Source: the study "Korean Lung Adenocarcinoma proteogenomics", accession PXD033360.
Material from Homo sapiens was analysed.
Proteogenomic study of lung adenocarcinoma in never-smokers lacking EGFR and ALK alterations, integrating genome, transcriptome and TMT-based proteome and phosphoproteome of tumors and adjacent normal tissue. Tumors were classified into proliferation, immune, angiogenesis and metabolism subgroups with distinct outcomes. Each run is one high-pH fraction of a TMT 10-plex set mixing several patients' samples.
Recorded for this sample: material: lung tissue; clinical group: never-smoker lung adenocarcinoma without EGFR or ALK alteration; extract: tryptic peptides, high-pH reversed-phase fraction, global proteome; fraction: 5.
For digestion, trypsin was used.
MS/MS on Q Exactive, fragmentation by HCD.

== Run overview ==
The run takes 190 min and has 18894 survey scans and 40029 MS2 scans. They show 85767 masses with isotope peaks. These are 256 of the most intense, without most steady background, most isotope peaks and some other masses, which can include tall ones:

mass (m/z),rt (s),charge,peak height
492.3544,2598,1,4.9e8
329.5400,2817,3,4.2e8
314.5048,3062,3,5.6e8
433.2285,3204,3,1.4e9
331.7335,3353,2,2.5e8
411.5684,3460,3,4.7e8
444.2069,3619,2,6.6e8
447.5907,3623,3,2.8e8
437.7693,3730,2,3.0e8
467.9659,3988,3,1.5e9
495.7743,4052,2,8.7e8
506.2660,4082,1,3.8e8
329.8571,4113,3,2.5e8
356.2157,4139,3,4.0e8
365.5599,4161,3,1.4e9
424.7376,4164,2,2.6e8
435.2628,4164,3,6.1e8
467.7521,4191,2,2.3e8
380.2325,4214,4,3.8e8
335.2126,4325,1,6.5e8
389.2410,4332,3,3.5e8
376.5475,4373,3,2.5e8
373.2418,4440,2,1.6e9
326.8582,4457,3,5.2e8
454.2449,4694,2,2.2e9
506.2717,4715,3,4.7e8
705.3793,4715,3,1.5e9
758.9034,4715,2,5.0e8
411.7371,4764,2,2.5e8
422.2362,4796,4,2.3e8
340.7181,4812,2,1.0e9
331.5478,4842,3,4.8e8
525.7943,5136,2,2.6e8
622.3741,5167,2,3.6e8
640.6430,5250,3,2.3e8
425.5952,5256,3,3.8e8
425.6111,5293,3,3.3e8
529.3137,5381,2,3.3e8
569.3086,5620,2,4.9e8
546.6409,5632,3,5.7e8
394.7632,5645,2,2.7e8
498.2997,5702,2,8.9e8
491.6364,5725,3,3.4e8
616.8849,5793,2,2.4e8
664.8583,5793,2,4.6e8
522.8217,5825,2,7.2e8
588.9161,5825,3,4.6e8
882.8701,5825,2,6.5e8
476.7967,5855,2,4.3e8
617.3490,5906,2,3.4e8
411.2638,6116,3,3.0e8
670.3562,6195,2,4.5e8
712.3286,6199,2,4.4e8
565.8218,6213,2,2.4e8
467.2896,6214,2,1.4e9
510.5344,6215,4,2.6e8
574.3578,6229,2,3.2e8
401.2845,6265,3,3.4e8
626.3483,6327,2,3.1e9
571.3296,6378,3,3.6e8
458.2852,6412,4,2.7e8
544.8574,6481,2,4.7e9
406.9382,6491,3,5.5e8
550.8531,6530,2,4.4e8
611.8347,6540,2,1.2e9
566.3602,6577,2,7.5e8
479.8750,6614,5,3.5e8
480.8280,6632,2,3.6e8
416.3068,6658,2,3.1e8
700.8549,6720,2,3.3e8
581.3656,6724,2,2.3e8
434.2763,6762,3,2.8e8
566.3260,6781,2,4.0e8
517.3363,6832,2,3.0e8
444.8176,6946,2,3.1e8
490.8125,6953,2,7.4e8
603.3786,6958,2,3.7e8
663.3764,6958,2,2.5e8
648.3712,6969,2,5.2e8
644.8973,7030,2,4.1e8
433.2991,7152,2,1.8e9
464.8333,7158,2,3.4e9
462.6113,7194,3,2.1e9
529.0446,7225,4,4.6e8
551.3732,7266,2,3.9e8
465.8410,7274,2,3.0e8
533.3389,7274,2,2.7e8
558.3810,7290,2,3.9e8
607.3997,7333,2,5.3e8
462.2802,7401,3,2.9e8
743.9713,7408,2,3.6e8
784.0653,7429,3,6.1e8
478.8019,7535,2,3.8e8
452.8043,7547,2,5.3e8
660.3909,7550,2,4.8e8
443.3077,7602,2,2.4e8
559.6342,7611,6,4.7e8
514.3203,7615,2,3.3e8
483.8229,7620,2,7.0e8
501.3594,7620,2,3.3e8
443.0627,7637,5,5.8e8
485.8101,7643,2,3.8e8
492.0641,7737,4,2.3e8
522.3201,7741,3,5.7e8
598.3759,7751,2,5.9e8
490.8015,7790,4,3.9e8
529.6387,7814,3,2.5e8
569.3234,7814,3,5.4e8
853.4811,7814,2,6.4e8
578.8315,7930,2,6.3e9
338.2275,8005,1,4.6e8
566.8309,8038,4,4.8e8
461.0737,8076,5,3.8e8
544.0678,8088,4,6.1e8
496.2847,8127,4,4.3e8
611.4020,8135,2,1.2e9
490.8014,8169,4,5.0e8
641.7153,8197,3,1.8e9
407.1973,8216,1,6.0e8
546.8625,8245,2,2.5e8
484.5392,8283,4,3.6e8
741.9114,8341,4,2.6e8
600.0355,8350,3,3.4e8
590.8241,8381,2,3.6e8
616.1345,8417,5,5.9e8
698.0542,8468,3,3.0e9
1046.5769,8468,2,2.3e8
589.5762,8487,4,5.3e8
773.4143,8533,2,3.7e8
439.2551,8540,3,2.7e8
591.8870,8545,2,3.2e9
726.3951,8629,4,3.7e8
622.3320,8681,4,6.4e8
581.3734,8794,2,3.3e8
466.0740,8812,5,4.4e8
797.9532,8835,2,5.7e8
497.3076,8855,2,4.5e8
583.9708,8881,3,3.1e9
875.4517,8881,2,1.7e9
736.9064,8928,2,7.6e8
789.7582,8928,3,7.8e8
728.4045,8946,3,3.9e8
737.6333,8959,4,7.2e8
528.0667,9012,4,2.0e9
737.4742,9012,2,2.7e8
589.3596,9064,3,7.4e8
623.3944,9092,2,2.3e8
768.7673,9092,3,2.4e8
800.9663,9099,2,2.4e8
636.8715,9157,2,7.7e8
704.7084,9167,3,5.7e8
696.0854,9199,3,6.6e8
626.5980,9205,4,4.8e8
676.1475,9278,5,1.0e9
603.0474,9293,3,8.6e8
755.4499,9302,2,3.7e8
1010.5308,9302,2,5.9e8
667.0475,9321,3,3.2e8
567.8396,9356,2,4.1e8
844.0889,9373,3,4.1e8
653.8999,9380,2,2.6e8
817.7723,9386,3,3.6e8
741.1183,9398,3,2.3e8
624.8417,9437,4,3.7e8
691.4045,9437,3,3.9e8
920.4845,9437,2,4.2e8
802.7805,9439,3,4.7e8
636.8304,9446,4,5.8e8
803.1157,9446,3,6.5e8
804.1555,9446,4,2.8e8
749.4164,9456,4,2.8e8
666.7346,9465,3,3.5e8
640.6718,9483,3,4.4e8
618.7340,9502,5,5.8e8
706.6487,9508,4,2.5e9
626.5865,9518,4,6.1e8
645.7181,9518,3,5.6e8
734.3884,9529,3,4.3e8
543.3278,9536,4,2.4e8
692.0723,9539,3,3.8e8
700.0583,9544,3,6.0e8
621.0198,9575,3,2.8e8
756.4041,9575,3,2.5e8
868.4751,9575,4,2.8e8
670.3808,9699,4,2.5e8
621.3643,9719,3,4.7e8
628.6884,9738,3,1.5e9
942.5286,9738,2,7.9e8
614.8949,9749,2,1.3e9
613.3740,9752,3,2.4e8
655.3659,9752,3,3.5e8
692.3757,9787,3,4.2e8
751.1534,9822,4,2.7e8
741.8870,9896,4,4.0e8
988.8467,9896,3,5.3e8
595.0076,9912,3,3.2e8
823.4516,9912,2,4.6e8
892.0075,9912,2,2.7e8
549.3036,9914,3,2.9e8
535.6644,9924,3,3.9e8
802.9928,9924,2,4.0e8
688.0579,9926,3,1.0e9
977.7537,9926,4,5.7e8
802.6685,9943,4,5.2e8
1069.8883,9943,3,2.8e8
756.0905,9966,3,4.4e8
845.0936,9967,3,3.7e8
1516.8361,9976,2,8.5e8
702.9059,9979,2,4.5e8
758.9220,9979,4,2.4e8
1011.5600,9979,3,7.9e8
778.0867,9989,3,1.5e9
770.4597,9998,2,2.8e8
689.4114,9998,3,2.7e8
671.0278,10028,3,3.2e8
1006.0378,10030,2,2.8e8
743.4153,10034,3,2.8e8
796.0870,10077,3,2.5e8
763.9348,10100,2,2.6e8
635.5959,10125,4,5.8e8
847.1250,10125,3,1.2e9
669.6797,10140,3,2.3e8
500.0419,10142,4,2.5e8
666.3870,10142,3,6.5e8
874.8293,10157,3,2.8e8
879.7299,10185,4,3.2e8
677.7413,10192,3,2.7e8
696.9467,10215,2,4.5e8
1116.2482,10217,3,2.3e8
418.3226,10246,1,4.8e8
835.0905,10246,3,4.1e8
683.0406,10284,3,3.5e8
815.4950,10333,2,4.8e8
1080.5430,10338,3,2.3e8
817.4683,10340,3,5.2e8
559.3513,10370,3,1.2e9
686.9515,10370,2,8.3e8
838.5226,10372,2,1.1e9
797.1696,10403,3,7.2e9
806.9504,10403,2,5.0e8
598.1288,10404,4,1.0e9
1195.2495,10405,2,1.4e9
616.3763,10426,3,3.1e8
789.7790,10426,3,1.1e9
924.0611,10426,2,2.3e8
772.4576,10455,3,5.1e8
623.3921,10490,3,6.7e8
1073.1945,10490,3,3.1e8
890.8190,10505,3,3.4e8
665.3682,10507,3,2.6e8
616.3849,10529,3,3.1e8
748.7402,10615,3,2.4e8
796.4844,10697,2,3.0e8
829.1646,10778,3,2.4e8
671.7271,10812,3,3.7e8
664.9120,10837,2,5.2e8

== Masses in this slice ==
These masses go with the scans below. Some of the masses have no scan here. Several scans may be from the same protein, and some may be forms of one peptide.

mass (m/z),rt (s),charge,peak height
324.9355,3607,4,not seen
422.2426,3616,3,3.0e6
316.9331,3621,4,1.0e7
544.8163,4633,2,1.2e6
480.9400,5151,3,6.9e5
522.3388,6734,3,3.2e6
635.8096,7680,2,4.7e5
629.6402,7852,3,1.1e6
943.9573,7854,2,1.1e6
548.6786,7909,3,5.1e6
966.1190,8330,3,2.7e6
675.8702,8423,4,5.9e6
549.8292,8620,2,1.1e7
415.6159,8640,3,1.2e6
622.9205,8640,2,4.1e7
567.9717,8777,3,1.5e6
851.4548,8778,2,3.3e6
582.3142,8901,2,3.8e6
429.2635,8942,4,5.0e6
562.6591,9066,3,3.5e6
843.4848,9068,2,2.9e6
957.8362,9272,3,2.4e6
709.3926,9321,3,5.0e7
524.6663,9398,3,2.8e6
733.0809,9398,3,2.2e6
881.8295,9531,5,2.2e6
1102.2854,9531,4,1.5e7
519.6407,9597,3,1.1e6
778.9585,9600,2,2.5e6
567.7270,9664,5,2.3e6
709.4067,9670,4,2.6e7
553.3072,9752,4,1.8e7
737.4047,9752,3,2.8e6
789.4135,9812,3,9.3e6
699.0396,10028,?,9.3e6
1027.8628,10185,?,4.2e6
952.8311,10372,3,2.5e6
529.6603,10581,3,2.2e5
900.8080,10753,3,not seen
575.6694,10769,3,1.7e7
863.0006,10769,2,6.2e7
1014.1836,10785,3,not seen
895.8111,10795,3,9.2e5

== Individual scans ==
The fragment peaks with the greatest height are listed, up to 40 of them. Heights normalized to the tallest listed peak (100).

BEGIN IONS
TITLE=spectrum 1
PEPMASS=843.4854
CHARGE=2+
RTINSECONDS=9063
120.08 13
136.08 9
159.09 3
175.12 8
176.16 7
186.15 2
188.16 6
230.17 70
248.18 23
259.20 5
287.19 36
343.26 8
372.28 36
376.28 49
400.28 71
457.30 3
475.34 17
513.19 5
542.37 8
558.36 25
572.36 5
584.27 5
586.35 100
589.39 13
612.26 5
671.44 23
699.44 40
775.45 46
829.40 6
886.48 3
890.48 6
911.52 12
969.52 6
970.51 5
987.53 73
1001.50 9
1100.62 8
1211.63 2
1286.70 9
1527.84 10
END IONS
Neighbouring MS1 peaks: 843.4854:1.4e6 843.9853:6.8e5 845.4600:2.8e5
Match: [+229.1629]-GIWIPDGENVK[+229.1629] - 0.99
Labelled peaks: 376.28 y1, 475.34 y2, 589.39 y3, 775.45 y5, 890.48 y6, 987.53 y7, 1100.62 y8, 1286.70 y9, 287.19 b1, 400.28 b2, 586.35 b3, 699.44 b4, 911.52 b6, 1211.63 b9, 572.36 y3-NH3, 969.52 y7-H2O, 970.51 y7-NH3, 259.20 a1, 372.28 a2, 558.36 a3, 671.44 a4, 513.19 internal PDGEN, 612.26 internal PDGENV, 159.09 imm(W), 230.17 tag ion

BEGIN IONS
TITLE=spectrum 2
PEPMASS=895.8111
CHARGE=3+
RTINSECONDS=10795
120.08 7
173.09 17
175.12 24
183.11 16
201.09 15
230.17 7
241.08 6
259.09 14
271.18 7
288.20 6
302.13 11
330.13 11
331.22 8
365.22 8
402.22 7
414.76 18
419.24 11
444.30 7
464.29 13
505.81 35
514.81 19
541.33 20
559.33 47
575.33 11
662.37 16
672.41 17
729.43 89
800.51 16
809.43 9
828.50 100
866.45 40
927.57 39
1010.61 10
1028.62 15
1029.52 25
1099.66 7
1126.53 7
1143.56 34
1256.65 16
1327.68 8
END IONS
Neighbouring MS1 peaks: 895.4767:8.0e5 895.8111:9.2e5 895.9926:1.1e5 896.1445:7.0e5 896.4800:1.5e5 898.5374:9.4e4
Match: [+229.1629]-TIDIGVVTAEEALNYGFSGVMLR isolated at M+1 - 0.99
Labelled peaks: 175.12 y1, 288.20 y2, 419.24 y3, 575.33 y5, 662.37 y6, 809.43 y7, 866.45 y8, 1029.52 y9, 1143.56 y10, 1256.65 y11, 1327.68 y12, 331.22 b1, 444.30 b2, 559.33 b3, 672.41 b4, 729.43 b5, 828.50 b6, 927.57 b7, 1028.62 b8, 1099.66 b9, 271.18 y2-NH3, 402.22 y3-NH3, 1126.53 y10-NH3, 1010.61 b8-H2O, 800.51 a6, 173.09 internal TA, 201.09 internal AE, 241.08 internal EE-H2O, 259.09 internal EE, 302.13 internal TAE, 330.13 internal AEE, 120.08 imm(F), 230.17 tag ion

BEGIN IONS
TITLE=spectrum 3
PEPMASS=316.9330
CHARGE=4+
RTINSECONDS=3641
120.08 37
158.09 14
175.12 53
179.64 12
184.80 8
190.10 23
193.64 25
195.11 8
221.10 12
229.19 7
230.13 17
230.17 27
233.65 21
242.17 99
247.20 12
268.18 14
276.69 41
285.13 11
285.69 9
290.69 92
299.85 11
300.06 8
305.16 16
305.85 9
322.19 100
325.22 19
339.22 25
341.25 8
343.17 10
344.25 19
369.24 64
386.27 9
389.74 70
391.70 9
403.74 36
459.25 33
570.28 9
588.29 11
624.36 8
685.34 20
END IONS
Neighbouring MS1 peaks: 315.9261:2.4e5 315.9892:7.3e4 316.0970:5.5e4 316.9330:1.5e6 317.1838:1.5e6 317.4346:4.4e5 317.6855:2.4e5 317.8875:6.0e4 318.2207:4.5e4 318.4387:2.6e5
Match: [+229.1629]-RPPPEHFR - 0.99
Labelled peaks: 175.12 y1, 322.19 y2, 459.25 y3, 230.13 y3(2+), 588.29 y4, 685.34 y5, 343.17 y5(2+), 391.70 y6(2+), 386.27 b1, 193.64 b1(2+), 242.17 b2(2+), 290.69 b3(2+), 339.22 b4(2+), 403.74 b5(2+), 158.09 y1-NH3, 305.16 y2-NH3, 570.28 y4-H2O, 233.65 b2-NH3(2+), 195.11 internal PP, 285.13 internal HF, 120.08 imm(F), 230.17 tag ion

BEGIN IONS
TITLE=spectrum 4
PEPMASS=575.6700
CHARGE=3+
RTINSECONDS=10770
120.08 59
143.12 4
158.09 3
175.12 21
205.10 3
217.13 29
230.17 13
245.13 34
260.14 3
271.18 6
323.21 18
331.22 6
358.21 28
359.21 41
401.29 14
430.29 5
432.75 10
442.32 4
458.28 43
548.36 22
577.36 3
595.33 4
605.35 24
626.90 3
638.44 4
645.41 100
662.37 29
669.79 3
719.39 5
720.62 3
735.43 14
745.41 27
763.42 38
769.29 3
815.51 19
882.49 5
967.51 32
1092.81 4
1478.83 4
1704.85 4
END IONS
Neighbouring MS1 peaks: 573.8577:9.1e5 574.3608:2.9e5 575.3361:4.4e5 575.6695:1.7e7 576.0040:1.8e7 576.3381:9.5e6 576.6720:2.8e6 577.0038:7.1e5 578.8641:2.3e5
Match: [+229.1629]-EVFGTFGIPFLLR - 0.99
Labelled peaks: 175.12 y1, 401.29 y3, 548.36 y4, 645.41 y5, 323.21 y5(2+), 815.51 y7, 359.21 b1, 458.28 b2, 605.35 b3, 662.37 b4, 763.42 b5, 967.51 b7, 158.09 y1-NH3, 271.18 y2-NH3, 745.41 b5-H2O, 331.22 a1, 430.29 a2, 577.36 a3, 735.43 a5, 205.10 internal FG, 217.13 internal PF-CO, 245.13 internal PF, 358.21 internal IPF, 120.08 imm(F), 230.17 tag ion

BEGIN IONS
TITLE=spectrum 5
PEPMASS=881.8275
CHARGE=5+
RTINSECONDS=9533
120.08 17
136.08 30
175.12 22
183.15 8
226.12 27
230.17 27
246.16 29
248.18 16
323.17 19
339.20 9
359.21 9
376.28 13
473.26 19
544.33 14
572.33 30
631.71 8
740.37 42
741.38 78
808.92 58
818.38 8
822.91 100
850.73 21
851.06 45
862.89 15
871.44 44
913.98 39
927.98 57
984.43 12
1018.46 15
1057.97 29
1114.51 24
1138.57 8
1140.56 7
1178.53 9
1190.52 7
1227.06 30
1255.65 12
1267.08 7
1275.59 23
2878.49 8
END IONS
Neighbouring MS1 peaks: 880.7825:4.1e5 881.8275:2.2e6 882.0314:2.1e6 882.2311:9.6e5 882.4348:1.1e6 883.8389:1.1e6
Match: [+229.1629]-ENVPENSRPATGYPLPPQIFNESQYRGDYDAFFEAR isolated at M+1 - 0.99
Labelled peaks: 175.12 y1, 246.16 y2, 740.37 y6, 1018.46 y8, 1190.52 y10, 862.89 y14(2+), 984.43 y16(2+), 1057.97 y17(2+), 1114.51 y18(2+), 1178.53 y19(2+), 1227.06 y20(2+), 818.38 y20(3+), 1275.59 y21(2+), 850.73 y21(3+), 359.21 b1, 473.26 b2, 572.33 b3, 741.38 b12(2+), 822.91 b13(2+), 871.44 b14(2+), 927.98 b15(2+), 1267.08 y21-NH3(2+), 1138.57 b8-NH3, 544.33 a3, 226.12 internal PQ, 323.17 internal PPQ, 339.20 internal PQI, 120.08 imm(F), 136.08 imm(Y), 230.17 tag ion, 851.06 y21(3+)+i

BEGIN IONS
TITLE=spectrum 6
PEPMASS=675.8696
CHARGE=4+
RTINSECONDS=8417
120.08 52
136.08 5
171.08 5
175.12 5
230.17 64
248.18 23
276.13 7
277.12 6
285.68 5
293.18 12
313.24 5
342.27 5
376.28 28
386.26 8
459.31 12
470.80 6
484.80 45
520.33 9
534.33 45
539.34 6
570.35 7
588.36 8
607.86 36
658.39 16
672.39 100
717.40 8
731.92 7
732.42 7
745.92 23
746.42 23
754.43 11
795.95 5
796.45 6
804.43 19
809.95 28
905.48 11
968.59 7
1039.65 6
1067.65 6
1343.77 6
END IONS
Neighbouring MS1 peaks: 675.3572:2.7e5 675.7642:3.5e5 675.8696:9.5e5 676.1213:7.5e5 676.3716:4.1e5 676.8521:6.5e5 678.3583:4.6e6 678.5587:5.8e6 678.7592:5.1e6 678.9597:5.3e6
Match: [+229.1629]-IRQNVQVFEFQLTSEEM[+15.9949]K[+229.1629] - 0.90
Labelled peaks: 376.28 y1, 968.59 b6, 484.80 b6(2+), 1067.65 b7, 534.33 b7(2+), 607.86 b8(2+), 1343.77 b9, 672.39 b9(2+), 745.92 b10(2+), 809.95 b11(2+), 459.31 y2-CH4SO, 588.36 y3-CH4SO, 717.40 y4-CH4SO, 804.43 y5-CH4SO, 905.48 y6-CH4SO, 1039.65 a7, 276.13 internal FQ, 277.12 internal FE, 120.08 imm(F), 230.17 tag ion, 746.42 b10(2+)+i

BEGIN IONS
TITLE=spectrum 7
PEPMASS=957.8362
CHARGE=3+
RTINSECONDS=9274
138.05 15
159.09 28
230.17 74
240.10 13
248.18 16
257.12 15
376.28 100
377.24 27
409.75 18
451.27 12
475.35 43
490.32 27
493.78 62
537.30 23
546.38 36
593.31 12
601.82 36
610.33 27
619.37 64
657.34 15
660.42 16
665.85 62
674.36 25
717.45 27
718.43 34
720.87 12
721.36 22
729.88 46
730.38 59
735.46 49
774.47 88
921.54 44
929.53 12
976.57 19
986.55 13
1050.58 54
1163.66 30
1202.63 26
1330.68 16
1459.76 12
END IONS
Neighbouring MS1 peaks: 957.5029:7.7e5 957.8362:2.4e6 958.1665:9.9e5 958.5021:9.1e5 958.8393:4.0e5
Match: [+229.1629]-FIEVM[+15.9949]QGSEQQWIEFGGNAVK[+229.1629] - 0.90
Labelled peaks: 376.28 y1, 475.35 y2, 546.38 y3, 660.42 y4, 717.45 y5, 774.47 y6, 921.54 y7, 1050.58 y8, 1163.66 y9, 377.24 b1, 490.32 b2, 619.37 b3, 718.43 b4, 929.53 b6-CH4SO, 986.55 b7-CH4SO, 1202.63 b9-CH4SO, 1330.68 b10-CH4SO, 257.12 internal QQ, 159.09 imm(W), 230.17 tag ion

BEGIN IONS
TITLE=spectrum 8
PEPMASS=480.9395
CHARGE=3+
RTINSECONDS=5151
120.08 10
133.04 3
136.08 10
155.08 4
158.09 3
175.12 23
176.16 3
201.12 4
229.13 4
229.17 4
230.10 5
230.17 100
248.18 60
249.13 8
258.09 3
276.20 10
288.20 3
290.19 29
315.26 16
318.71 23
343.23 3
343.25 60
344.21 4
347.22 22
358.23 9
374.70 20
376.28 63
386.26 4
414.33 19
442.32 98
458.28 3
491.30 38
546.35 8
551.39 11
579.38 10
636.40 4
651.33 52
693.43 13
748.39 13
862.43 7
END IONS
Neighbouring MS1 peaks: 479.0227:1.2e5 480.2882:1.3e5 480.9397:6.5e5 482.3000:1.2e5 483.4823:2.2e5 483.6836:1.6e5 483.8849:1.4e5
Match: [+229.1629]-LVHGGPC[+57.0215]DK[+229.1629] - 0.99
Labelled peaks: 376.28 y1, 491.30 y2, 651.33 y3, 748.39 y4, 374.70 y4(2+), 862.43 y6, 343.25 b1, 442.32 b2, 579.38 b3, 290.19 b3(2+), 636.40 b4, 318.71 b4(2+), 693.43 b5, 347.22 b5(2+), 315.26 a1, 414.33 a2, 551.39 a3, 155.08 internal GP, 230.10 internal PC[+57.0215]-CO, 258.09 internal PC[+57.0215], 133.04 imm(C(cam)), 230.17 tag ion

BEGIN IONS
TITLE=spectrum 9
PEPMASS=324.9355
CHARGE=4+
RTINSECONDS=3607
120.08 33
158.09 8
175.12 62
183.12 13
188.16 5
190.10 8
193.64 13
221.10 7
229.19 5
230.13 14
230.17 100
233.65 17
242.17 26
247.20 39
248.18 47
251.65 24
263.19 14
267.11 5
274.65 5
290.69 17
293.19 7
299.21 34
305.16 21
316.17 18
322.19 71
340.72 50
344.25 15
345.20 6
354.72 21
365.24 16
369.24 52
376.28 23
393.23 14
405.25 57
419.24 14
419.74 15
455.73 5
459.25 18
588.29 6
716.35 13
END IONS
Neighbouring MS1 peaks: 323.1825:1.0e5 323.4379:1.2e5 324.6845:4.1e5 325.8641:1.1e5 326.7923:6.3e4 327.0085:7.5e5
Match: [+229.1629]-RPPQEHFR isolated at M+1 - 0.99
Labelled peaks: 175.12 y1, 322.19 y2, 459.25 y3, 230.13 y3(2+), 588.29 y4, 716.35 y5, 455.73 y7(2+), 193.64 b1(2+), 242.17 b2(2+), 290.69 b3(2+), 354.72 b4(2+), 419.24 b5(2+), 158.09 y1-NH3, 305.16 y2-NH3, 233.65 b2-NH3(2+), 120.08 imm(F), 230.17 tag ion, 419.74 b5(2+)+i

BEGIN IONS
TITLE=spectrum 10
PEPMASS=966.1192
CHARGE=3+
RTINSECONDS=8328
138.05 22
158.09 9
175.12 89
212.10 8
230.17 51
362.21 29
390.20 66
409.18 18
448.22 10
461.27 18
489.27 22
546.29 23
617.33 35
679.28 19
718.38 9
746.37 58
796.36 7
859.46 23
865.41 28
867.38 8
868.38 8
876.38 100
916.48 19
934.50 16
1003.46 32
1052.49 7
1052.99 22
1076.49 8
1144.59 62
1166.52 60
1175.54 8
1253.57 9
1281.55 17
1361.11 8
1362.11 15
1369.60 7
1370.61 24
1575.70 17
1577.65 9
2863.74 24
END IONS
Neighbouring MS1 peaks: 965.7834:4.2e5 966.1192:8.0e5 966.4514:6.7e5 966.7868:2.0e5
Match: [+229.1629]-C[+57.0215]VGAELGLDC[+57.0215]PGRDYPNIC[+57.0215]AGTDR isolated at M+1 - 0.99
Labelled peaks: 175.12 y1, 448.22 y4, 679.28 y6, 1003.46 y9, 1166.52 y10, 1281.55 y11, 796.36 y14(2+), 876.38 y15(2+), 1175.54 y21(2+), 1253.57 y23(2+), 390.20 b1, 489.27 b2, 546.29 b3, 617.33 b4, 746.37 b5, 859.46 b6, 916.48 b7, 1144.59 b9, 865.41 b14(2+), 1052.49 b17(2+), 1361.11 b23(2+), 158.09 y1-NH3, 867.38 y15-H2O(2+), 362.21 a1, 461.27 a2, 718.38 a5, 212.10 internal PN, 230.17 tag ion, 1052.99 b17(2+)+i

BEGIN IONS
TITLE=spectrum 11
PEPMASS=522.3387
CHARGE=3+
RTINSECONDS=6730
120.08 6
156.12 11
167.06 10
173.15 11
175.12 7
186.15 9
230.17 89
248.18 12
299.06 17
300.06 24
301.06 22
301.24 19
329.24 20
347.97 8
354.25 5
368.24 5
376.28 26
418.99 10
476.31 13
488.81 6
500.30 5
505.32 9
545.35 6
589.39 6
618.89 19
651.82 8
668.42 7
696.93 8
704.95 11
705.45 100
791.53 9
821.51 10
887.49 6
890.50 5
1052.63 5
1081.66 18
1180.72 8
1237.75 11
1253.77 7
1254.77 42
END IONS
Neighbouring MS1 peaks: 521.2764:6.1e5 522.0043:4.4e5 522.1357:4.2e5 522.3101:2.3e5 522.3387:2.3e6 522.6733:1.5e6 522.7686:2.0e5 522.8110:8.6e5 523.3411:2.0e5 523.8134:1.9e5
Match: [+229.1629]-VFLK[+229.1629]NEK[+229.1629] - 0.99
Labelled peaks: 376.28 y1, 505.32 y2, 488.81 y4(2+), 545.35 y5(2+), 618.89 y6(2+), 329.24 b1, 476.31 b2, 589.39 b3, 301.24 a1, 120.08 imm(F), 230.17 tag ion

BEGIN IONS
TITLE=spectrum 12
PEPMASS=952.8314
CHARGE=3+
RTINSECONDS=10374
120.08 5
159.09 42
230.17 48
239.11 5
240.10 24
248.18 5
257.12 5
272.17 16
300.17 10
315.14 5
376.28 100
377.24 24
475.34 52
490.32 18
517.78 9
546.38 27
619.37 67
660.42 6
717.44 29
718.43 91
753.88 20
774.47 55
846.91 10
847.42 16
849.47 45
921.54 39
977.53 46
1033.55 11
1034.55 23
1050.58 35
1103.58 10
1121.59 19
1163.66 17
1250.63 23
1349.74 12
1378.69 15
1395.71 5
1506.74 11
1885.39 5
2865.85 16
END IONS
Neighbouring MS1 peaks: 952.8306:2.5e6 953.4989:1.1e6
Match: [+229.1629]-FIEVMQGSEQQWIEFGGNAVK[+229.1629] isolated at M+1 - 0.99
Labelled peaks: 376.28 y1, 475.34 y2, 546.38 y3, 660.42 y4, 717.44 y5, 774.47 y6, 921.54 y7, 1050.58 y8, 1163.66 y9, 1349.74 y10, 377.24 b1, 490.32 b2, 619.37 b3, 718.43 b4, 849.47 b5, 977.53 b6, 1034.55 b7, 1121.59 b8, 1250.63 b9, 1378.69 b10, 1506.74 b11, 1033.55 y8-NH3, 1103.58 b8-H2O, 257.12 internal QQ, 272.17 internal WI-CO, 300.17 internal WI, 315.14 internal QW, 120.08 imm(F), 159.09 imm(W), 230.17 tag ion

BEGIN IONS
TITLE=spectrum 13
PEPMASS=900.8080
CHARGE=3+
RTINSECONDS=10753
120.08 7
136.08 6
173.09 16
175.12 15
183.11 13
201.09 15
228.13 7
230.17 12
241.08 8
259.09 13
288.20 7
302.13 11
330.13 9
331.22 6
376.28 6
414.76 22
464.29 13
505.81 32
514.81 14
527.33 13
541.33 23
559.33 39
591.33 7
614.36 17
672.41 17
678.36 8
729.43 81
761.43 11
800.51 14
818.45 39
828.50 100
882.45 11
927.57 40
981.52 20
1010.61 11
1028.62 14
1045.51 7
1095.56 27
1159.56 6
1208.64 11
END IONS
Match: [+229.1629]-TIDIGVVTAEEALNYGFSGVM[+15.9949]LR - 0.99
Labelled peaks: 175.12 y1, 288.20 y2, 591.33 y5, 678.36 y6, 882.45 y8, 1045.51 y9, 1159.56 y10, 331.22 b1, 559.33 b3, 672.41 b4, 729.43 b5, 828.50 b6, 927.57 b7, 1028.62 b8, 527.33 y5-CH4SO, 614.36 y6-CH4SO, 761.43 y7-CH4SO, 818.45 y8-CH4SO, 981.52 y9-CH4SO, 1095.56 y10-CH4SO, 1208.64 y11-CH4SO, 1010.61 b8-H2O, 800.51 a6, 173.09 internal TA, 201.09 internal AE, 228.13 internal LN, 241.08 internal EE-H2O, 259.09 internal EE, 302.13 internal TAE, 330.13 internal AEE, 120.08 imm(F), 136.08 imm(Y), 230.17 tag ion

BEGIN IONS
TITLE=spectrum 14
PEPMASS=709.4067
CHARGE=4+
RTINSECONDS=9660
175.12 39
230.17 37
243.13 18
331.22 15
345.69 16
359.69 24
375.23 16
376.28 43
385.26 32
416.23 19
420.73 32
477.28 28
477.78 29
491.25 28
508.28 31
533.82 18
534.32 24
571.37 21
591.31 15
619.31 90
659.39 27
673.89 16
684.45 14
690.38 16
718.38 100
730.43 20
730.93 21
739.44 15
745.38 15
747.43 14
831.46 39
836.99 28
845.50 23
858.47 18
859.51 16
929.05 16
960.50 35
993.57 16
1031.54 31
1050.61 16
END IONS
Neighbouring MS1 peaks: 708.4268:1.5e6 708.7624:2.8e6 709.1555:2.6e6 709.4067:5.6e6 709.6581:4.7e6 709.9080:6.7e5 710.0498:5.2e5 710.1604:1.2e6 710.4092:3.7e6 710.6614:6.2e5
Match: [+229.1629]-TC[+57.0215]QVLEALNVLVNRPNIREPLR isolated at M+1 - 0.90
Labelled peaks: 175.12 y1, 385.26 y3, 845.50 y14(2+), 331.22 b1, 491.25 b2, 619.31 b3, 718.38 b4, 831.46 b5, 960.50 b6, 1031.54 b7, 673.89 y11-NH3(2+), 730.43 y12-NH3(2+), 836.99 y14-NH3(2+), 929.05 y16-NH3(2+), 993.57 y17-NH3(2+), 591.31 a3, 690.38 a4, 243.13 internal LE, 230.17 tag ion, 730.93 y12-NH3(2+)+i

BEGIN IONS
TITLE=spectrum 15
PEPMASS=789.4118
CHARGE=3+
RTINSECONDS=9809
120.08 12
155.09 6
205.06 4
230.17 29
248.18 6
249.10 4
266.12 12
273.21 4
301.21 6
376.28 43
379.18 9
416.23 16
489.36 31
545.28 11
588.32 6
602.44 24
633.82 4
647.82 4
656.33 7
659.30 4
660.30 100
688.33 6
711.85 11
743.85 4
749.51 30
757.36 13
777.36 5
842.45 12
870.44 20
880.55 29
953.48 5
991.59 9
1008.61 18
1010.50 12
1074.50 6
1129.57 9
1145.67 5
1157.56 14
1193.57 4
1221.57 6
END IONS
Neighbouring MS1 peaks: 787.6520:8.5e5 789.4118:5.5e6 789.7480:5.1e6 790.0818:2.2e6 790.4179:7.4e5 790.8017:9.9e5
Match: [+229.1629]-ADEDPIM[+15.9949]GFHQMFLLK[+229.1629] - 0.99
Labelled peaks: 376.28 y1, 489.36 y2, 602.44 y3, 749.51 y4, 880.55 y5, 1008.61 y6, 1145.67 y7, 301.21 b1, 416.23 b2, 545.28 b3, 660.30 b4, 757.36 b5, 870.44 b6, 1074.50 b8, 1221.57 b9, 743.85 b11(2+), 991.59 y6-NH3, 953.48 b7-CH4SO, 1010.50 b8-CH4SO, 1157.56 b9-CH4SO, 273.21 a1, 842.45 a6, 1193.57 a9, 205.06 internal M[+15.9949]G, 266.12 internal HQ, 120.08 imm(F), 230.17 tag ion

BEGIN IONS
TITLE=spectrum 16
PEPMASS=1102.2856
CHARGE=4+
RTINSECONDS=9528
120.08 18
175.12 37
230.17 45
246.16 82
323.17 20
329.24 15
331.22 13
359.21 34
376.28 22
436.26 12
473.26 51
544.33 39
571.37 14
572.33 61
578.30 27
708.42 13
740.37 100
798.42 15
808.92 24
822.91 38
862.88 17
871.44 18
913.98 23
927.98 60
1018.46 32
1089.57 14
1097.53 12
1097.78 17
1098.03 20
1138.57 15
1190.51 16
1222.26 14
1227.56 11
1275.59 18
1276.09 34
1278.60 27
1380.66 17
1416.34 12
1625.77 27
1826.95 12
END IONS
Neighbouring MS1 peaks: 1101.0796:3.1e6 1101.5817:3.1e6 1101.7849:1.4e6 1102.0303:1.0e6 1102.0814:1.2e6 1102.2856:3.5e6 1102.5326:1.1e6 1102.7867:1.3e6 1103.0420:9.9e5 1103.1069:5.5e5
Match: [+229.1629]-ENVPENSRPATGYPLPPQIFNESQYRGDYDAFFEAR isolated at M+2 - 0.85
Labelled peaks: 175.12 y1, 246.16 y2, 740.37 y6, 1018.46 y8, 1190.51 y10, 862.88 y14(2+), 1275.59 y21(2+), 1380.66 y23(2+), 359.21 b1, 473.26 b2, 572.33 b3, 798.42 b5, 578.30 b8(2+), 822.91 b13(2+), 871.44 b14(2+), 927.98 b15(2+), 1222.26 b30(3+), 1138.57 b8-NH3, 331.22 a1, 544.33 a3, 1097.53 precursor-NH3(4+), 323.17 internal PPQ, 436.26 internal LPPQ, 120.08 imm(F), 230.17 tag ion, 1097.78 precursor-NH3(4+)+i, 1098.03 precursor-NH3(4+)+2i, 1276.09 y21(2+)+i

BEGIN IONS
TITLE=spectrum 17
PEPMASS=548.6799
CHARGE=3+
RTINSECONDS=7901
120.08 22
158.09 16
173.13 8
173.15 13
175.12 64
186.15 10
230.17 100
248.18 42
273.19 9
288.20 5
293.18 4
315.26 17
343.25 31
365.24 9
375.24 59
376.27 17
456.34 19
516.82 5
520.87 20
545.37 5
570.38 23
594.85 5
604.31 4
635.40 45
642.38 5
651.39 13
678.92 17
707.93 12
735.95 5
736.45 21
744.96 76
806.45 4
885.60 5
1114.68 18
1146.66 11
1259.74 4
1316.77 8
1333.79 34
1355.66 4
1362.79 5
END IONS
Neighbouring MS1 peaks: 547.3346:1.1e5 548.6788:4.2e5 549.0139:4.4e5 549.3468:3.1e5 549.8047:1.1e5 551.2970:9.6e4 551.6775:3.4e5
Match: [+229.1629]-LLNLK[+229.1629]NDSLR - 0.99
Labelled peaks: 175.12 y1, 288.20 y2, 375.24 y3, 604.31 y5, 594.85 y8(2+), 651.39 y9(2+), 343.25 b1, 456.34 b2, 570.38 b3, 520.87 b5(2+), 635.40 b7(2+), 678.92 b8(2+), 158.09 y1-NH3, 642.38 y9-H2O(2+), 315.26 a1, 230.17 tag ion

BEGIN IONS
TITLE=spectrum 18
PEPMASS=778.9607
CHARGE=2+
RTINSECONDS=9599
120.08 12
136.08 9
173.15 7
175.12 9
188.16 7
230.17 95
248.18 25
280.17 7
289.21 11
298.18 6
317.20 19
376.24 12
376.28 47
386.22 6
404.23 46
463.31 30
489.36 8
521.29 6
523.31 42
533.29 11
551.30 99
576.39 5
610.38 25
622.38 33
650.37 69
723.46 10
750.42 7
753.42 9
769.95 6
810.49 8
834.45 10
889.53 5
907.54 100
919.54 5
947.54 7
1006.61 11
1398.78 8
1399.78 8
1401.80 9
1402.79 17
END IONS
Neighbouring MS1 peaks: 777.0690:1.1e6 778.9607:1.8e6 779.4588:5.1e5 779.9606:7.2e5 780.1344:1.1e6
Match: [+229.1629]-SSFVPSLFSK[+229.1629] - 0.99
Labelled peaks: 376.28 y1, 463.31 y2, 610.38 y3, 723.46 y4, 810.49 y5, 907.54 y6, 1006.61 y7, 317.20 b1, 404.23 b2, 551.30 b3, 650.37 b4, 834.45 b6, 947.54 b7, 889.53 y6-H2O, 386.22 b2-H2O, 533.29 b3-H2O, 289.21 a1, 376.24 a2, 523.31 a3, 622.38 a4, 919.54 a7, 769.95 precursor-H2O(2+), 280.17 internal PSL-H2O, 298.18 internal PSL, 120.08 imm(F), 230.17 tag ion

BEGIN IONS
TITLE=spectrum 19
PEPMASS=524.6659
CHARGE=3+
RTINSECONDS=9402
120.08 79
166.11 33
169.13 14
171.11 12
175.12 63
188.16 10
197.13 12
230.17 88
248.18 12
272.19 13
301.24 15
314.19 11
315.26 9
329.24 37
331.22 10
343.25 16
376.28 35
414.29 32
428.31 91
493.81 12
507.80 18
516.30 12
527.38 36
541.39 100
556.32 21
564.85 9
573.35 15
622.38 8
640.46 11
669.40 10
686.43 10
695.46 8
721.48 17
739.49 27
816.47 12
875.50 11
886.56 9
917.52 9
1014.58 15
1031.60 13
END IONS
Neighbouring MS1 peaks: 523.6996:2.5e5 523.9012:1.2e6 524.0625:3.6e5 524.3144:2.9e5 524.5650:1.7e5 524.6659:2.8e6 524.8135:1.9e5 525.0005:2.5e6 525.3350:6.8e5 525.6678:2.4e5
Match: [+229.1629]-VVLPTFILERR - 0.99
Labelled peaks: 175.12 y1, 331.22 y2, 166.11 y2(2+), 573.35 y4, 686.43 y5, 1031.60 y8, 516.30 y8(2+), 622.38 y10(2+), 329.24 b1, 428.31 b2, 541.39 b3, 739.49 b5, 886.56 b6, 314.19 y2-NH3, 556.32 y4-NH3, 669.40 y5-NH3, 816.47 y6-NH3, 917.52 y7-NH3, 1014.58 y8-NH3, 721.48 b5-H2O, 301.24 a1, 120.08 imm(F), 230.17 tag ion

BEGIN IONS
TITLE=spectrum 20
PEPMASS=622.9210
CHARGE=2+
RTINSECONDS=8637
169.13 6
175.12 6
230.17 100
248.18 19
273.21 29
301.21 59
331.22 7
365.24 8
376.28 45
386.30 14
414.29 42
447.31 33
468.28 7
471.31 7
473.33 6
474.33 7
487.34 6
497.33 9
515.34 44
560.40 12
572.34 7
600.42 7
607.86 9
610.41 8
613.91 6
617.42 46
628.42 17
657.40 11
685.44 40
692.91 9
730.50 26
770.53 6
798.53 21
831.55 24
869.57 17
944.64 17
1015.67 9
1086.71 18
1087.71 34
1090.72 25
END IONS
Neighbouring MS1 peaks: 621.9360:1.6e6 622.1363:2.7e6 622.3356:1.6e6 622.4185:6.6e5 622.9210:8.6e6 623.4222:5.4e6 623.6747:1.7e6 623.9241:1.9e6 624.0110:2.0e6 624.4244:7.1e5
Match: [+229.1629]-ALTLGLAK[+229.1629] - 0.99
Labelled peaks: 376.28 y1, 447.31 y2, 560.40 y3, 617.42 y4, 730.50 y5, 831.55 y6, 944.64 y7, 301.21 b1, 414.29 b2, 515.34 b3, 628.42 b4, 685.44 b5, 798.53 b6, 869.57 b7, 497.33 b3-H2O, 610.41 b4-H2O, 273.21 a1, 386.30 a2, 487.34 a3, 600.42 a4, 770.53 a6, 613.91 precursor-H2O(2+), 230.17 tag ion

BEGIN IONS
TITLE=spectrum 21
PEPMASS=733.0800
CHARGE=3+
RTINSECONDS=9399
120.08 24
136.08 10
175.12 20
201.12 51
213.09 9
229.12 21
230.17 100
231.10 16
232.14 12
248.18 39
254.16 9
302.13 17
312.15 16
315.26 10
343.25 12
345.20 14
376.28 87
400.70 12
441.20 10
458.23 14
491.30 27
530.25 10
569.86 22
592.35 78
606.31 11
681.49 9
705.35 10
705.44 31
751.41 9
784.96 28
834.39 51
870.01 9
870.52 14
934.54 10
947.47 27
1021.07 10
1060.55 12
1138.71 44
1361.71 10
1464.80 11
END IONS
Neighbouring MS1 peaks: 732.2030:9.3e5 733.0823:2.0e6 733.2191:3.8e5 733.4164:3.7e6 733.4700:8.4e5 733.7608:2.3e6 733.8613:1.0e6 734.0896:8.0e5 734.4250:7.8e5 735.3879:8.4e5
Match: DLTEAVPRLPGETLITDK[+229.1629] - 0.99
Labelled peaks: 376.28 y1, 491.30 y2, 592.35 y3, 705.44 y4, 784.96 y12(2+), 870.01 y14(2+), 934.54 y15(2+), 229.12 b2, 530.25 b5, 312.15 b3-H2O, 441.20 b4-H2O, 1361.71 b13-H2O, 201.12 a2, 213.09 internal TE-H2O, 231.10 internal TE, 254.16 internal PR, 302.13 internal TEA, 230.17 tag ion, 870.52 y14(2+)+i

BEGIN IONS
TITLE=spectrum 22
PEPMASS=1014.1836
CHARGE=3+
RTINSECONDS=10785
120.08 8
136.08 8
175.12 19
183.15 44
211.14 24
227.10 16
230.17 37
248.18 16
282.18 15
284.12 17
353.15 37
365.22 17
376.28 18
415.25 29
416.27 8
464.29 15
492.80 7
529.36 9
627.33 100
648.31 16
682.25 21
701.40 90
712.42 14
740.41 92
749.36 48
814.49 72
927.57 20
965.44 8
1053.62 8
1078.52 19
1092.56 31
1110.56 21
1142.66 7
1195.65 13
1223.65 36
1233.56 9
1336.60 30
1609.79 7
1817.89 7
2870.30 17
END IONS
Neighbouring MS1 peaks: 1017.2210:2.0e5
Match: [+229.1629]-GQPDLPEGSLPIATVEELTDTFYYR - 0.90
Labelled peaks: 175.12 y1, 648.31 y4, 749.36 y5, 965.44 y7, 1078.52 y8, 1336.60 y10, 1817.89 y15, 415.25 b2, 627.33 b4, 740.41 b5, 1110.56 b9, 1223.65 b10, 1092.56 b9-H2O, 712.42 a5, 1195.65 a10, 183.15 internal LP-CO, 211.14 internal LP, 227.10 internal PE, 282.18 internal PIA, 284.12 internal PEG, 120.08 imm(F), 136.08 imm(Y), 230.17 tag ion

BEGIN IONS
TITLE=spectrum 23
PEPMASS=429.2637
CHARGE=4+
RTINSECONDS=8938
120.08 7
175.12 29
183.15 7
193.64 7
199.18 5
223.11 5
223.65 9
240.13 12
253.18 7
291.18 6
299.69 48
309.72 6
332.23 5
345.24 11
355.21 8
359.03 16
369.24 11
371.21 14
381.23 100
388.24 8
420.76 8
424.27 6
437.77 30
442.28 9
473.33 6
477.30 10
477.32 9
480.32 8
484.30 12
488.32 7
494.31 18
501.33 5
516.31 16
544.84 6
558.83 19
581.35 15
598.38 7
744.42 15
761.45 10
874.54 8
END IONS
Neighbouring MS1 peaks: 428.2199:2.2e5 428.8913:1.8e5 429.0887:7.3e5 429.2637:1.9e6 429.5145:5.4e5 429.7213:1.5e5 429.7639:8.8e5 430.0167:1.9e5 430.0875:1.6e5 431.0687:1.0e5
Match: [+229.1629]-RFLDLLEPLGRR - 0.99
Labelled peaks: 175.12 y1, 388.24 y3, 501.33 y4, 598.38 y5, 299.69 y5(2+), 420.76 y7(2+), 477.30 y8(2+), 193.64 b1(2+), 761.45 b4, 381.23 b4(2+), 874.54 b5, 437.77 b5(2+), 494.31 b6(2+), 558.83 b7(2+), 371.21 y3-NH3, 484.30 y4-NH3, 581.35 y5-NH3, 291.18 y5-NH3(2+), 355.21 y6-H2O(2+), 516.31 b2-NH3, 744.42 b4-NH3, 424.27 internal PLGR, 120.08 imm(F)

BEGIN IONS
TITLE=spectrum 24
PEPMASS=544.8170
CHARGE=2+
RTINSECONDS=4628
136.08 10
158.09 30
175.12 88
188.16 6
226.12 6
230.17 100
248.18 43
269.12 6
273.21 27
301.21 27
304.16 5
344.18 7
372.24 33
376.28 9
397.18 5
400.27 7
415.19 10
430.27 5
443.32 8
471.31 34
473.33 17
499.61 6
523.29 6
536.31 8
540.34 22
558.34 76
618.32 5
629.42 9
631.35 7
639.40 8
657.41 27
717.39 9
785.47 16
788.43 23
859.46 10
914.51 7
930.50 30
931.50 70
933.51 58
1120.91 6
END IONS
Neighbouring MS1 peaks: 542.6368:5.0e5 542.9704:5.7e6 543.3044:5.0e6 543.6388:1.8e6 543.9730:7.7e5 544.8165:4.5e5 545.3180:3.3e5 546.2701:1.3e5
Match: [+229.1629]-AAVSVQER - 0.99
Labelled peaks: 175.12 y1, 304.16 y2, 618.32 y5, 717.39 y6, 788.43 y7, 301.21 b1, 372.24 b2, 471.31 b3, 558.34 b4, 657.41 b5, 785.47 b6, 914.51 b7, 158.09 y1-NH3, 415.19 y3-NH3, 540.34 b4-H2O, 639.40 b5-H2O, 273.21 a1, 443.32 a3, 629.42 a5, 230.17 tag ion

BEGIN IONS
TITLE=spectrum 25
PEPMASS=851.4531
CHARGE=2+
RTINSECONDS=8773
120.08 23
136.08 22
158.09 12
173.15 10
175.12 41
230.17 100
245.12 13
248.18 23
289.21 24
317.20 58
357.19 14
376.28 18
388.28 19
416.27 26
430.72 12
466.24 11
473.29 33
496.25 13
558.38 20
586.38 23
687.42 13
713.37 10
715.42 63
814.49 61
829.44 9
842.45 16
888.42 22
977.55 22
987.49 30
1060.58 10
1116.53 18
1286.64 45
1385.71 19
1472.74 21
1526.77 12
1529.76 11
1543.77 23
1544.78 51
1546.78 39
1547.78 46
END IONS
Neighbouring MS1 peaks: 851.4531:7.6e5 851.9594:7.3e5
Match: [+229.1629]-SVGLEVYTQSFSR - 0.99
Labelled peaks: 175.12 y1, 496.25 y4, 888.42 y7, 987.49 y8, 1116.53 y9, 1286.64 y11, 1385.71 y12, 317.20 b1, 416.27 b2, 473.29 b3, 586.38 b4, 715.42 b5, 814.49 b6, 977.55 b7, 158.09 y1-NH3, 245.12 y2-NH3, 1060.58 b8-H2O, 289.21 a1, 388.28 a2, 558.38 a4, 687.42 a5, 842.45 precursor-H2O(2+), 120.08 imm(F), 136.08 imm(Y), 230.17 tag ion

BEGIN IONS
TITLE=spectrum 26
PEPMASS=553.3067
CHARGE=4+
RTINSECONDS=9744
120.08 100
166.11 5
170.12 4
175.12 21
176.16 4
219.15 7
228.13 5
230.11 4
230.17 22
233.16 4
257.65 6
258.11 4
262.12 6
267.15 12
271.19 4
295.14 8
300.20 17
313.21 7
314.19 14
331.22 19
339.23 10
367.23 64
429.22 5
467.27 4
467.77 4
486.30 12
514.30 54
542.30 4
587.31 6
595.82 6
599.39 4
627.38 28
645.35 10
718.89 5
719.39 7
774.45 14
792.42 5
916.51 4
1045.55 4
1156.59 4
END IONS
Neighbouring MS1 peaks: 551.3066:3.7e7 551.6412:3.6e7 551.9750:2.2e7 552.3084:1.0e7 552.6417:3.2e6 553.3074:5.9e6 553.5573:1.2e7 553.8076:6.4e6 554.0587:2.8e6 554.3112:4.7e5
Match: [+229.1629]-HFIFFVQEFNLIDRR - 0.99
Labelled peaks: 175.12 y1, 331.22 y2, 166.11 y2(2+), 467.27 y7(2+), 595.82 y9(2+), 645.35 y10(2+), 718.89 y11(2+), 792.42 y12(2+), 367.23 b1, 514.30 b2, 257.65 b2(2+), 627.38 b3, 314.19 b3(2+), 774.45 b4, 313.21 y2-H2O, 429.22 y3-NH3, 542.30 y4-NH3, 916.51 y7-NH3, 1045.55 y8-NH3, 587.31 y9-NH3(2+), 339.23 a1, 486.30 a2, 599.39 a3, 228.13 internal VQ, 230.11 internal QE-CO, 258.11 internal QE, 262.12 internal FN, 267.15 internal FF-CO, 295.14 internal FF, 120.08 imm(F), 230.17 tag ion, 467.77 y7(2+)+i, 719.39 y11(2+)+i

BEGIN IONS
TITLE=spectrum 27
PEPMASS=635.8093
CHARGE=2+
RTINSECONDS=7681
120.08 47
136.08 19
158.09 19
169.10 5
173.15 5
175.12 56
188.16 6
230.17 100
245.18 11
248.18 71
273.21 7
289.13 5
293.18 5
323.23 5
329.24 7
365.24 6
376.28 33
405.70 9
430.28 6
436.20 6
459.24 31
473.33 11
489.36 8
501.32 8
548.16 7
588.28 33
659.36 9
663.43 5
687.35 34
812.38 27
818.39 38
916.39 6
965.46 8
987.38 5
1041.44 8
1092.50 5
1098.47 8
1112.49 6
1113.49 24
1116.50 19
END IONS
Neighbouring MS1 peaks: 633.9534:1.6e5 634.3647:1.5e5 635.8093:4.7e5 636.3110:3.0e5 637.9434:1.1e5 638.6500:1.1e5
Match: [+229.1629]-GGDEVMFMR - 0.90
Labelled peaks: 175.12 y1, 812.38 y6, 459.24 b3, 588.28 b4, 687.35 b5, 818.39 b6, 965.46 b7, 158.09 y1-NH3, 289.13 y2-NH3, 436.20 y3-NH3, 659.36 a5, 120.08 imm(F), 230.17 tag ion

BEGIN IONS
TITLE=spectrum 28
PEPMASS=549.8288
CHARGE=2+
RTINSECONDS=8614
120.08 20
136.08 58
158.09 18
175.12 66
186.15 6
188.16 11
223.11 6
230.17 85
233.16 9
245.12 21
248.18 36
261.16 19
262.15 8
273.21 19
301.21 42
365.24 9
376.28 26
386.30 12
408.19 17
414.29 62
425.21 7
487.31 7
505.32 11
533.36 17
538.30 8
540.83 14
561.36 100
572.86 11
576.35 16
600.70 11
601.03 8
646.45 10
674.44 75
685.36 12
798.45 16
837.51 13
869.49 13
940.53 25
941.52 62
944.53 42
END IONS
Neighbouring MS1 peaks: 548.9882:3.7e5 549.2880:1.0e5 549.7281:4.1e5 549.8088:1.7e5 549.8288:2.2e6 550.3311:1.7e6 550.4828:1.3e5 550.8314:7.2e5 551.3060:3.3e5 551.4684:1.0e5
Match: [+229.1629]-ALFLYSR - 0.99
Labelled peaks: 175.12 y1, 262.15 y2, 425.21 y3, 538.30 y4, 685.36 y5, 798.45 y6, 301.21 b1, 414.29 b2, 561.36 b3, 674.44 b4, 837.51 b5, 158.09 y1-NH3, 245.12 y2-NH3, 408.19 y3-NH3, 273.21 a1, 386.30 a2, 533.36 a3, 646.45 a4, 540.83 precursor-H2O(2+), 233.16 internal LF-CO, 261.16 internal LF, 120.08 imm(F), 136.08 imm(Y), 230.17 tag ion

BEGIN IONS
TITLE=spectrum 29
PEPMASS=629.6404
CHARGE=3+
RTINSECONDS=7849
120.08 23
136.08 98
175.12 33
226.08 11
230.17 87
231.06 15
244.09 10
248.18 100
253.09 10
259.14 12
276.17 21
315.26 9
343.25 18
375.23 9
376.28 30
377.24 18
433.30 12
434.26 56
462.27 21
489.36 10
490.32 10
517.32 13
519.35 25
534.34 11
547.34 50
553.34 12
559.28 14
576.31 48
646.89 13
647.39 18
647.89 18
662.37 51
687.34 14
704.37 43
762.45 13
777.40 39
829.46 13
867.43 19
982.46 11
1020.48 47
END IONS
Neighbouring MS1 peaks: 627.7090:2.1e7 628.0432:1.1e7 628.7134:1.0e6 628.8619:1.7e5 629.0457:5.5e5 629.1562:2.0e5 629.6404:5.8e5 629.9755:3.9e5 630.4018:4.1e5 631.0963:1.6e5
Match: [+229.1629]-FGIDDQDYQNSVTR - 0.99
Labelled peaks: 175.12 y1, 276.17 y2, 375.23 y3, 462.27 y4, 576.31 y5, 704.37 y6, 867.43 y7, 982.46 y8, 377.24 b1, 434.26 b2, 547.34 b3, 662.37 b4, 777.40 b5, 1020.48 b7, 259.14 y2-NH3, 559.28 y5-NH3, 687.34 y6-NH3, 519.35 a3, 231.06 internal DD, 244.09 internal DQ, 120.08 imm(F), 136.08 imm(Y), 230.17 tag ion

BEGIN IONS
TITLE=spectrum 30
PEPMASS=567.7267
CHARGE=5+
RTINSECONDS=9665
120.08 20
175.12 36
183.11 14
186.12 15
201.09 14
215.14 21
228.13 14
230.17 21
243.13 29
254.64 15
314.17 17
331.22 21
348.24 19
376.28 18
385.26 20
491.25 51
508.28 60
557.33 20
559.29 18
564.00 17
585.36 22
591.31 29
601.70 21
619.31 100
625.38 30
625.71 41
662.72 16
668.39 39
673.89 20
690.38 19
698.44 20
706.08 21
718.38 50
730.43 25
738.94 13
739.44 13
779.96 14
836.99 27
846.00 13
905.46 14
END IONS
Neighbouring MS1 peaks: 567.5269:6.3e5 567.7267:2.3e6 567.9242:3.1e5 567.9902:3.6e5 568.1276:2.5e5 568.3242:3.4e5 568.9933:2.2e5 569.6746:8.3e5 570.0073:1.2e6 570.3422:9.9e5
Match: [+229.1629]-TC[+57.0215]QVLEALNVLVNRPNIREPLR isolated at M+1 - 0.95
Labelled peaks: 175.12 y1, 385.26 y3, 738.94 y12(2+), 564.00 y14(3+), 601.70 y15(3+), 625.38 y16(3+), 668.39 y17(3+), 706.08 y18(3+), 331.22 b1, 491.25 b2, 619.31 b3, 718.38 b4, 673.89 y11-NH3(2+), 730.43 y12-NH3(2+), 779.96 y13-NH3(2+), 836.99 y14-NH3(2+), 591.31 a3, 690.38 a4, 201.09 internal EA, 215.14 internal LE-CO, 228.13 internal QV, 243.13 internal LE, 314.17 internal LEA, 230.17 tag ion, 625.71 y16(3+)+i, 739.44 y12(2+)+i

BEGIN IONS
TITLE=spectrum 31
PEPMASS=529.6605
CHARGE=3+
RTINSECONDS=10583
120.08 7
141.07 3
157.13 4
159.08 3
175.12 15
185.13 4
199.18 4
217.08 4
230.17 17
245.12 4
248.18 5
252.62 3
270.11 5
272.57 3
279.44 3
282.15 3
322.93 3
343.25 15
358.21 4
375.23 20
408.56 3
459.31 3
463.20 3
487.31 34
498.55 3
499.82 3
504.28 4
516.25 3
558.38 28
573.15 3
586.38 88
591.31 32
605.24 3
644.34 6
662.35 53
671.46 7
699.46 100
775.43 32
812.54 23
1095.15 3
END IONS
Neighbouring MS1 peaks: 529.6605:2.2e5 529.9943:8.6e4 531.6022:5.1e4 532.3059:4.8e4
Match: [+229.1629]-LSGVLILASELSR - 0.99
Labelled peaks: 175.12 y1, 375.23 y3, 504.28 y4, 591.31 y5, 662.35 y6, 775.43 y7, 343.25 b1, 487.31 b3, 586.38 b4, 699.46 b5, 812.54 b6, 245.12 y2-NH3, 358.21 y3-NH3, 644.34 y6-H2O, 459.31 a3, 558.38 a4, 671.46 a5, 141.07 internal AS-H2O, 157.13 internal LA-CO, 159.08 internal AS, 185.13 internal LA, 217.08 internal SE, 230.17 tag ion

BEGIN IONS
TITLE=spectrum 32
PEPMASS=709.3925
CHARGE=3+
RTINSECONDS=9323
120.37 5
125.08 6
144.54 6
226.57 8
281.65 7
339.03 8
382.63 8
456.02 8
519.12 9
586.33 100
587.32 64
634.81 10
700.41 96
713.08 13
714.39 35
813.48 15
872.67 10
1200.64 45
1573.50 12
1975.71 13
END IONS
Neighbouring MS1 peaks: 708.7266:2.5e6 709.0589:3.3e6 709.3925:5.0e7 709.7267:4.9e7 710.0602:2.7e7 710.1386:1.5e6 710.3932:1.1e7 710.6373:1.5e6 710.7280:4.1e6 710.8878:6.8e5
Match: unidentified

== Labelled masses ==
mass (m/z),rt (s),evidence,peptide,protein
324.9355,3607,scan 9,[+229.1629]-RPPQEHFR isolated at M+1,RBM12B
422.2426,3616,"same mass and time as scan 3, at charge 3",[+229.1629]-RPPPEHFR,RBM12B
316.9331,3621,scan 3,[+229.1629]-RPPPEHFR,RBM12B
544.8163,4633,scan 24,[+229.1629]-AAVSVQER,PROSER2
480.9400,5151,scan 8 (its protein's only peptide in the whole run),[+229.1629]-LVHGGPC[+57.0215]DK[+229.1629],KLK6 (rests on one peptide)
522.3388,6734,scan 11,[+229.1629]-VFLK[+229.1629]NEK[+229.1629],PPA1
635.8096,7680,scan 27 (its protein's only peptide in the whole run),[+229.1629]-GGDEVMFMR,SEC63 (rests on one peptide)
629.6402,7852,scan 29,[+229.1629]-FGIDDQDYQNSVTR,PIP4K2B
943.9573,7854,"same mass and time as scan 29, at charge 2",[+229.1629]-FGIDDQDYQNSVTR,PIP4K2B
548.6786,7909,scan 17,[+229.1629]-LLNLK[+229.1629]NDSLR,TSN
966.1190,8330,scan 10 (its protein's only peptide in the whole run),[+229.1629]-C[+57.0215]VGAELGLDC[+57.0215]PGRDYPNIC[+57.0215]AGTDR isolated at M+1,UPP1 (rests on one peptide)
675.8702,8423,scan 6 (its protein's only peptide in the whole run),[+229.1629]-IRQNVQVFEFQLTSEEM[+15.9949]K[+229.1629],AKR1C1 (or a close relative) (rests on one peptide)
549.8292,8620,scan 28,[+229.1629]-ALFLYSR,ITGAV
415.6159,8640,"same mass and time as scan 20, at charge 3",[+229.1629]-ALTLGLAK[+229.1629],PAXX
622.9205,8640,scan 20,[+229.1629]-ALTLGLAK[+229.1629],PAXX
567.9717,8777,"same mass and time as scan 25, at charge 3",[+229.1629]-SVGLEVYTQSFSR,GPAA1
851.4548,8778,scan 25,[+229.1629]-SVGLEVYTQSFSR,GPAA1
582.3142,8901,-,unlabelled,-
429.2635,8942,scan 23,[+229.1629]-RFLDLLEPLGRR,SPTB
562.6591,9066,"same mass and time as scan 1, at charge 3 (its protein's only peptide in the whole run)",[+229.1629]-GIWIPDGENVK[+229.1629],ERBB2 (rests on one peptide)
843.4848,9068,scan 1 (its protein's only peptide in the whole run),[+229.1629]-GIWIPDGENVK[+229.1629],ERBB2 (rests on one peptide)
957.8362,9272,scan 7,[+229.1629]-FIEVM[+15.9949]QGSEQQWIEFGGNAVK[+229.1629],RBM12B
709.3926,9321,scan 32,unlabelled,-
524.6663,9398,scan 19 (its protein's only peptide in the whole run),[+229.1629]-VVLPTFILERR,OSBPL9 (rests on one peptide)
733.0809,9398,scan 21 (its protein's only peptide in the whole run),DLTEAVPRLPGETLITDK[+229.1629],MTM1 (rests on one peptide)
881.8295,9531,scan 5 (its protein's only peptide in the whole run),[+229.1629]-ENVPENSRPATGYPLPPQIFNESQYRGDYDAFFEAR isolated at M+1,SH3BGRL (rests on one peptide)
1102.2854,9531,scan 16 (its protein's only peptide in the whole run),[+229.1629]-ENVPENSRPATGYPLPPQIFNESQYRGDYDAFFEAR isolated at M+2,SH3BGRL (rests on one peptide)
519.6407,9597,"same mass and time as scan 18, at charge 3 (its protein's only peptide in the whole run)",[+229.1629]-SSFVPSLFSK[+229.1629],CASP7 (rests on one peptide)
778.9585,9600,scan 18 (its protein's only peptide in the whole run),[+229.1629]-SSFVPSLFSK[+229.1629],CASP7 (rests on one peptide)
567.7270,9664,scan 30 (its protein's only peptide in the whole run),[+229.1629]-TC[+57.0215]QVLEALNVLVNRPNIREPLR isolated at M+1,UBE2L6 (rests on one peptide)
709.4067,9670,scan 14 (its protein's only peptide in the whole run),[+229.1629]-TC[+57.0215]QVLEALNVLVNRPNIREPLR isolated at M+1,UBE2L6 (rests on one peptide)
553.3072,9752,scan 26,[+229.1629]-HFIFFVQEFNLIDRR,MOB1A (or a close relative)
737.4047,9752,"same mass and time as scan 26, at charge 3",[+229.1629]-HFIFFVQEFNLIDRR,MOB1A (or a close relative)
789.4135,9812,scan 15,[+229.1629]-ADEDPIM[+15.9949]GFHQMFLLK[+229.1629],NUTF2
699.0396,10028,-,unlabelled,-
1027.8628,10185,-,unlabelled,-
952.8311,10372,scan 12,[+229.1629]-FIEVMQGSEQQWIEFGGNAVK[+229.1629] isolated at M+1,RBM12B
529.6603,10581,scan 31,[+229.1629]-LSGVLILASELSR,TSN
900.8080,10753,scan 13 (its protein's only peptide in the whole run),[+229.1629]-TIDIGVVTAEEALNYGFSGVM[+15.9949]LR,NDUFS2 (rests on one peptide)
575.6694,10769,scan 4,[+229.1629]-EVFGTFGIPFLLR,USP7
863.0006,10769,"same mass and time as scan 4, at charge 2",[+229.1629]-EVFGTFGIPFLLR,USP7
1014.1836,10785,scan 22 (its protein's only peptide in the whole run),[+229.1629]-GQPDLPEGSLPIATVEELTDTFYYR,THEMIS2 (rests on one peptide)
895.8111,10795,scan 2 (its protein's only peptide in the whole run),[+229.1629]-TIDIGVVTAEEALNYGFSGVMLR isolated at M+1,NDUFS2 (rests on one peptide)

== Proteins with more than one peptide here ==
- Scans 3, 7, 9 and 12: 3 peptides of RNA-binding protein 12B (RBM12B, Q8IXT5). These scans cover residues 222-242 and 725-740 of its 1001 residues.
- Scans 17 and 31: 2 peptides of Translin (TSN, Q15631). These scans cover residues 141-153 and 183-192 of its 228 residues.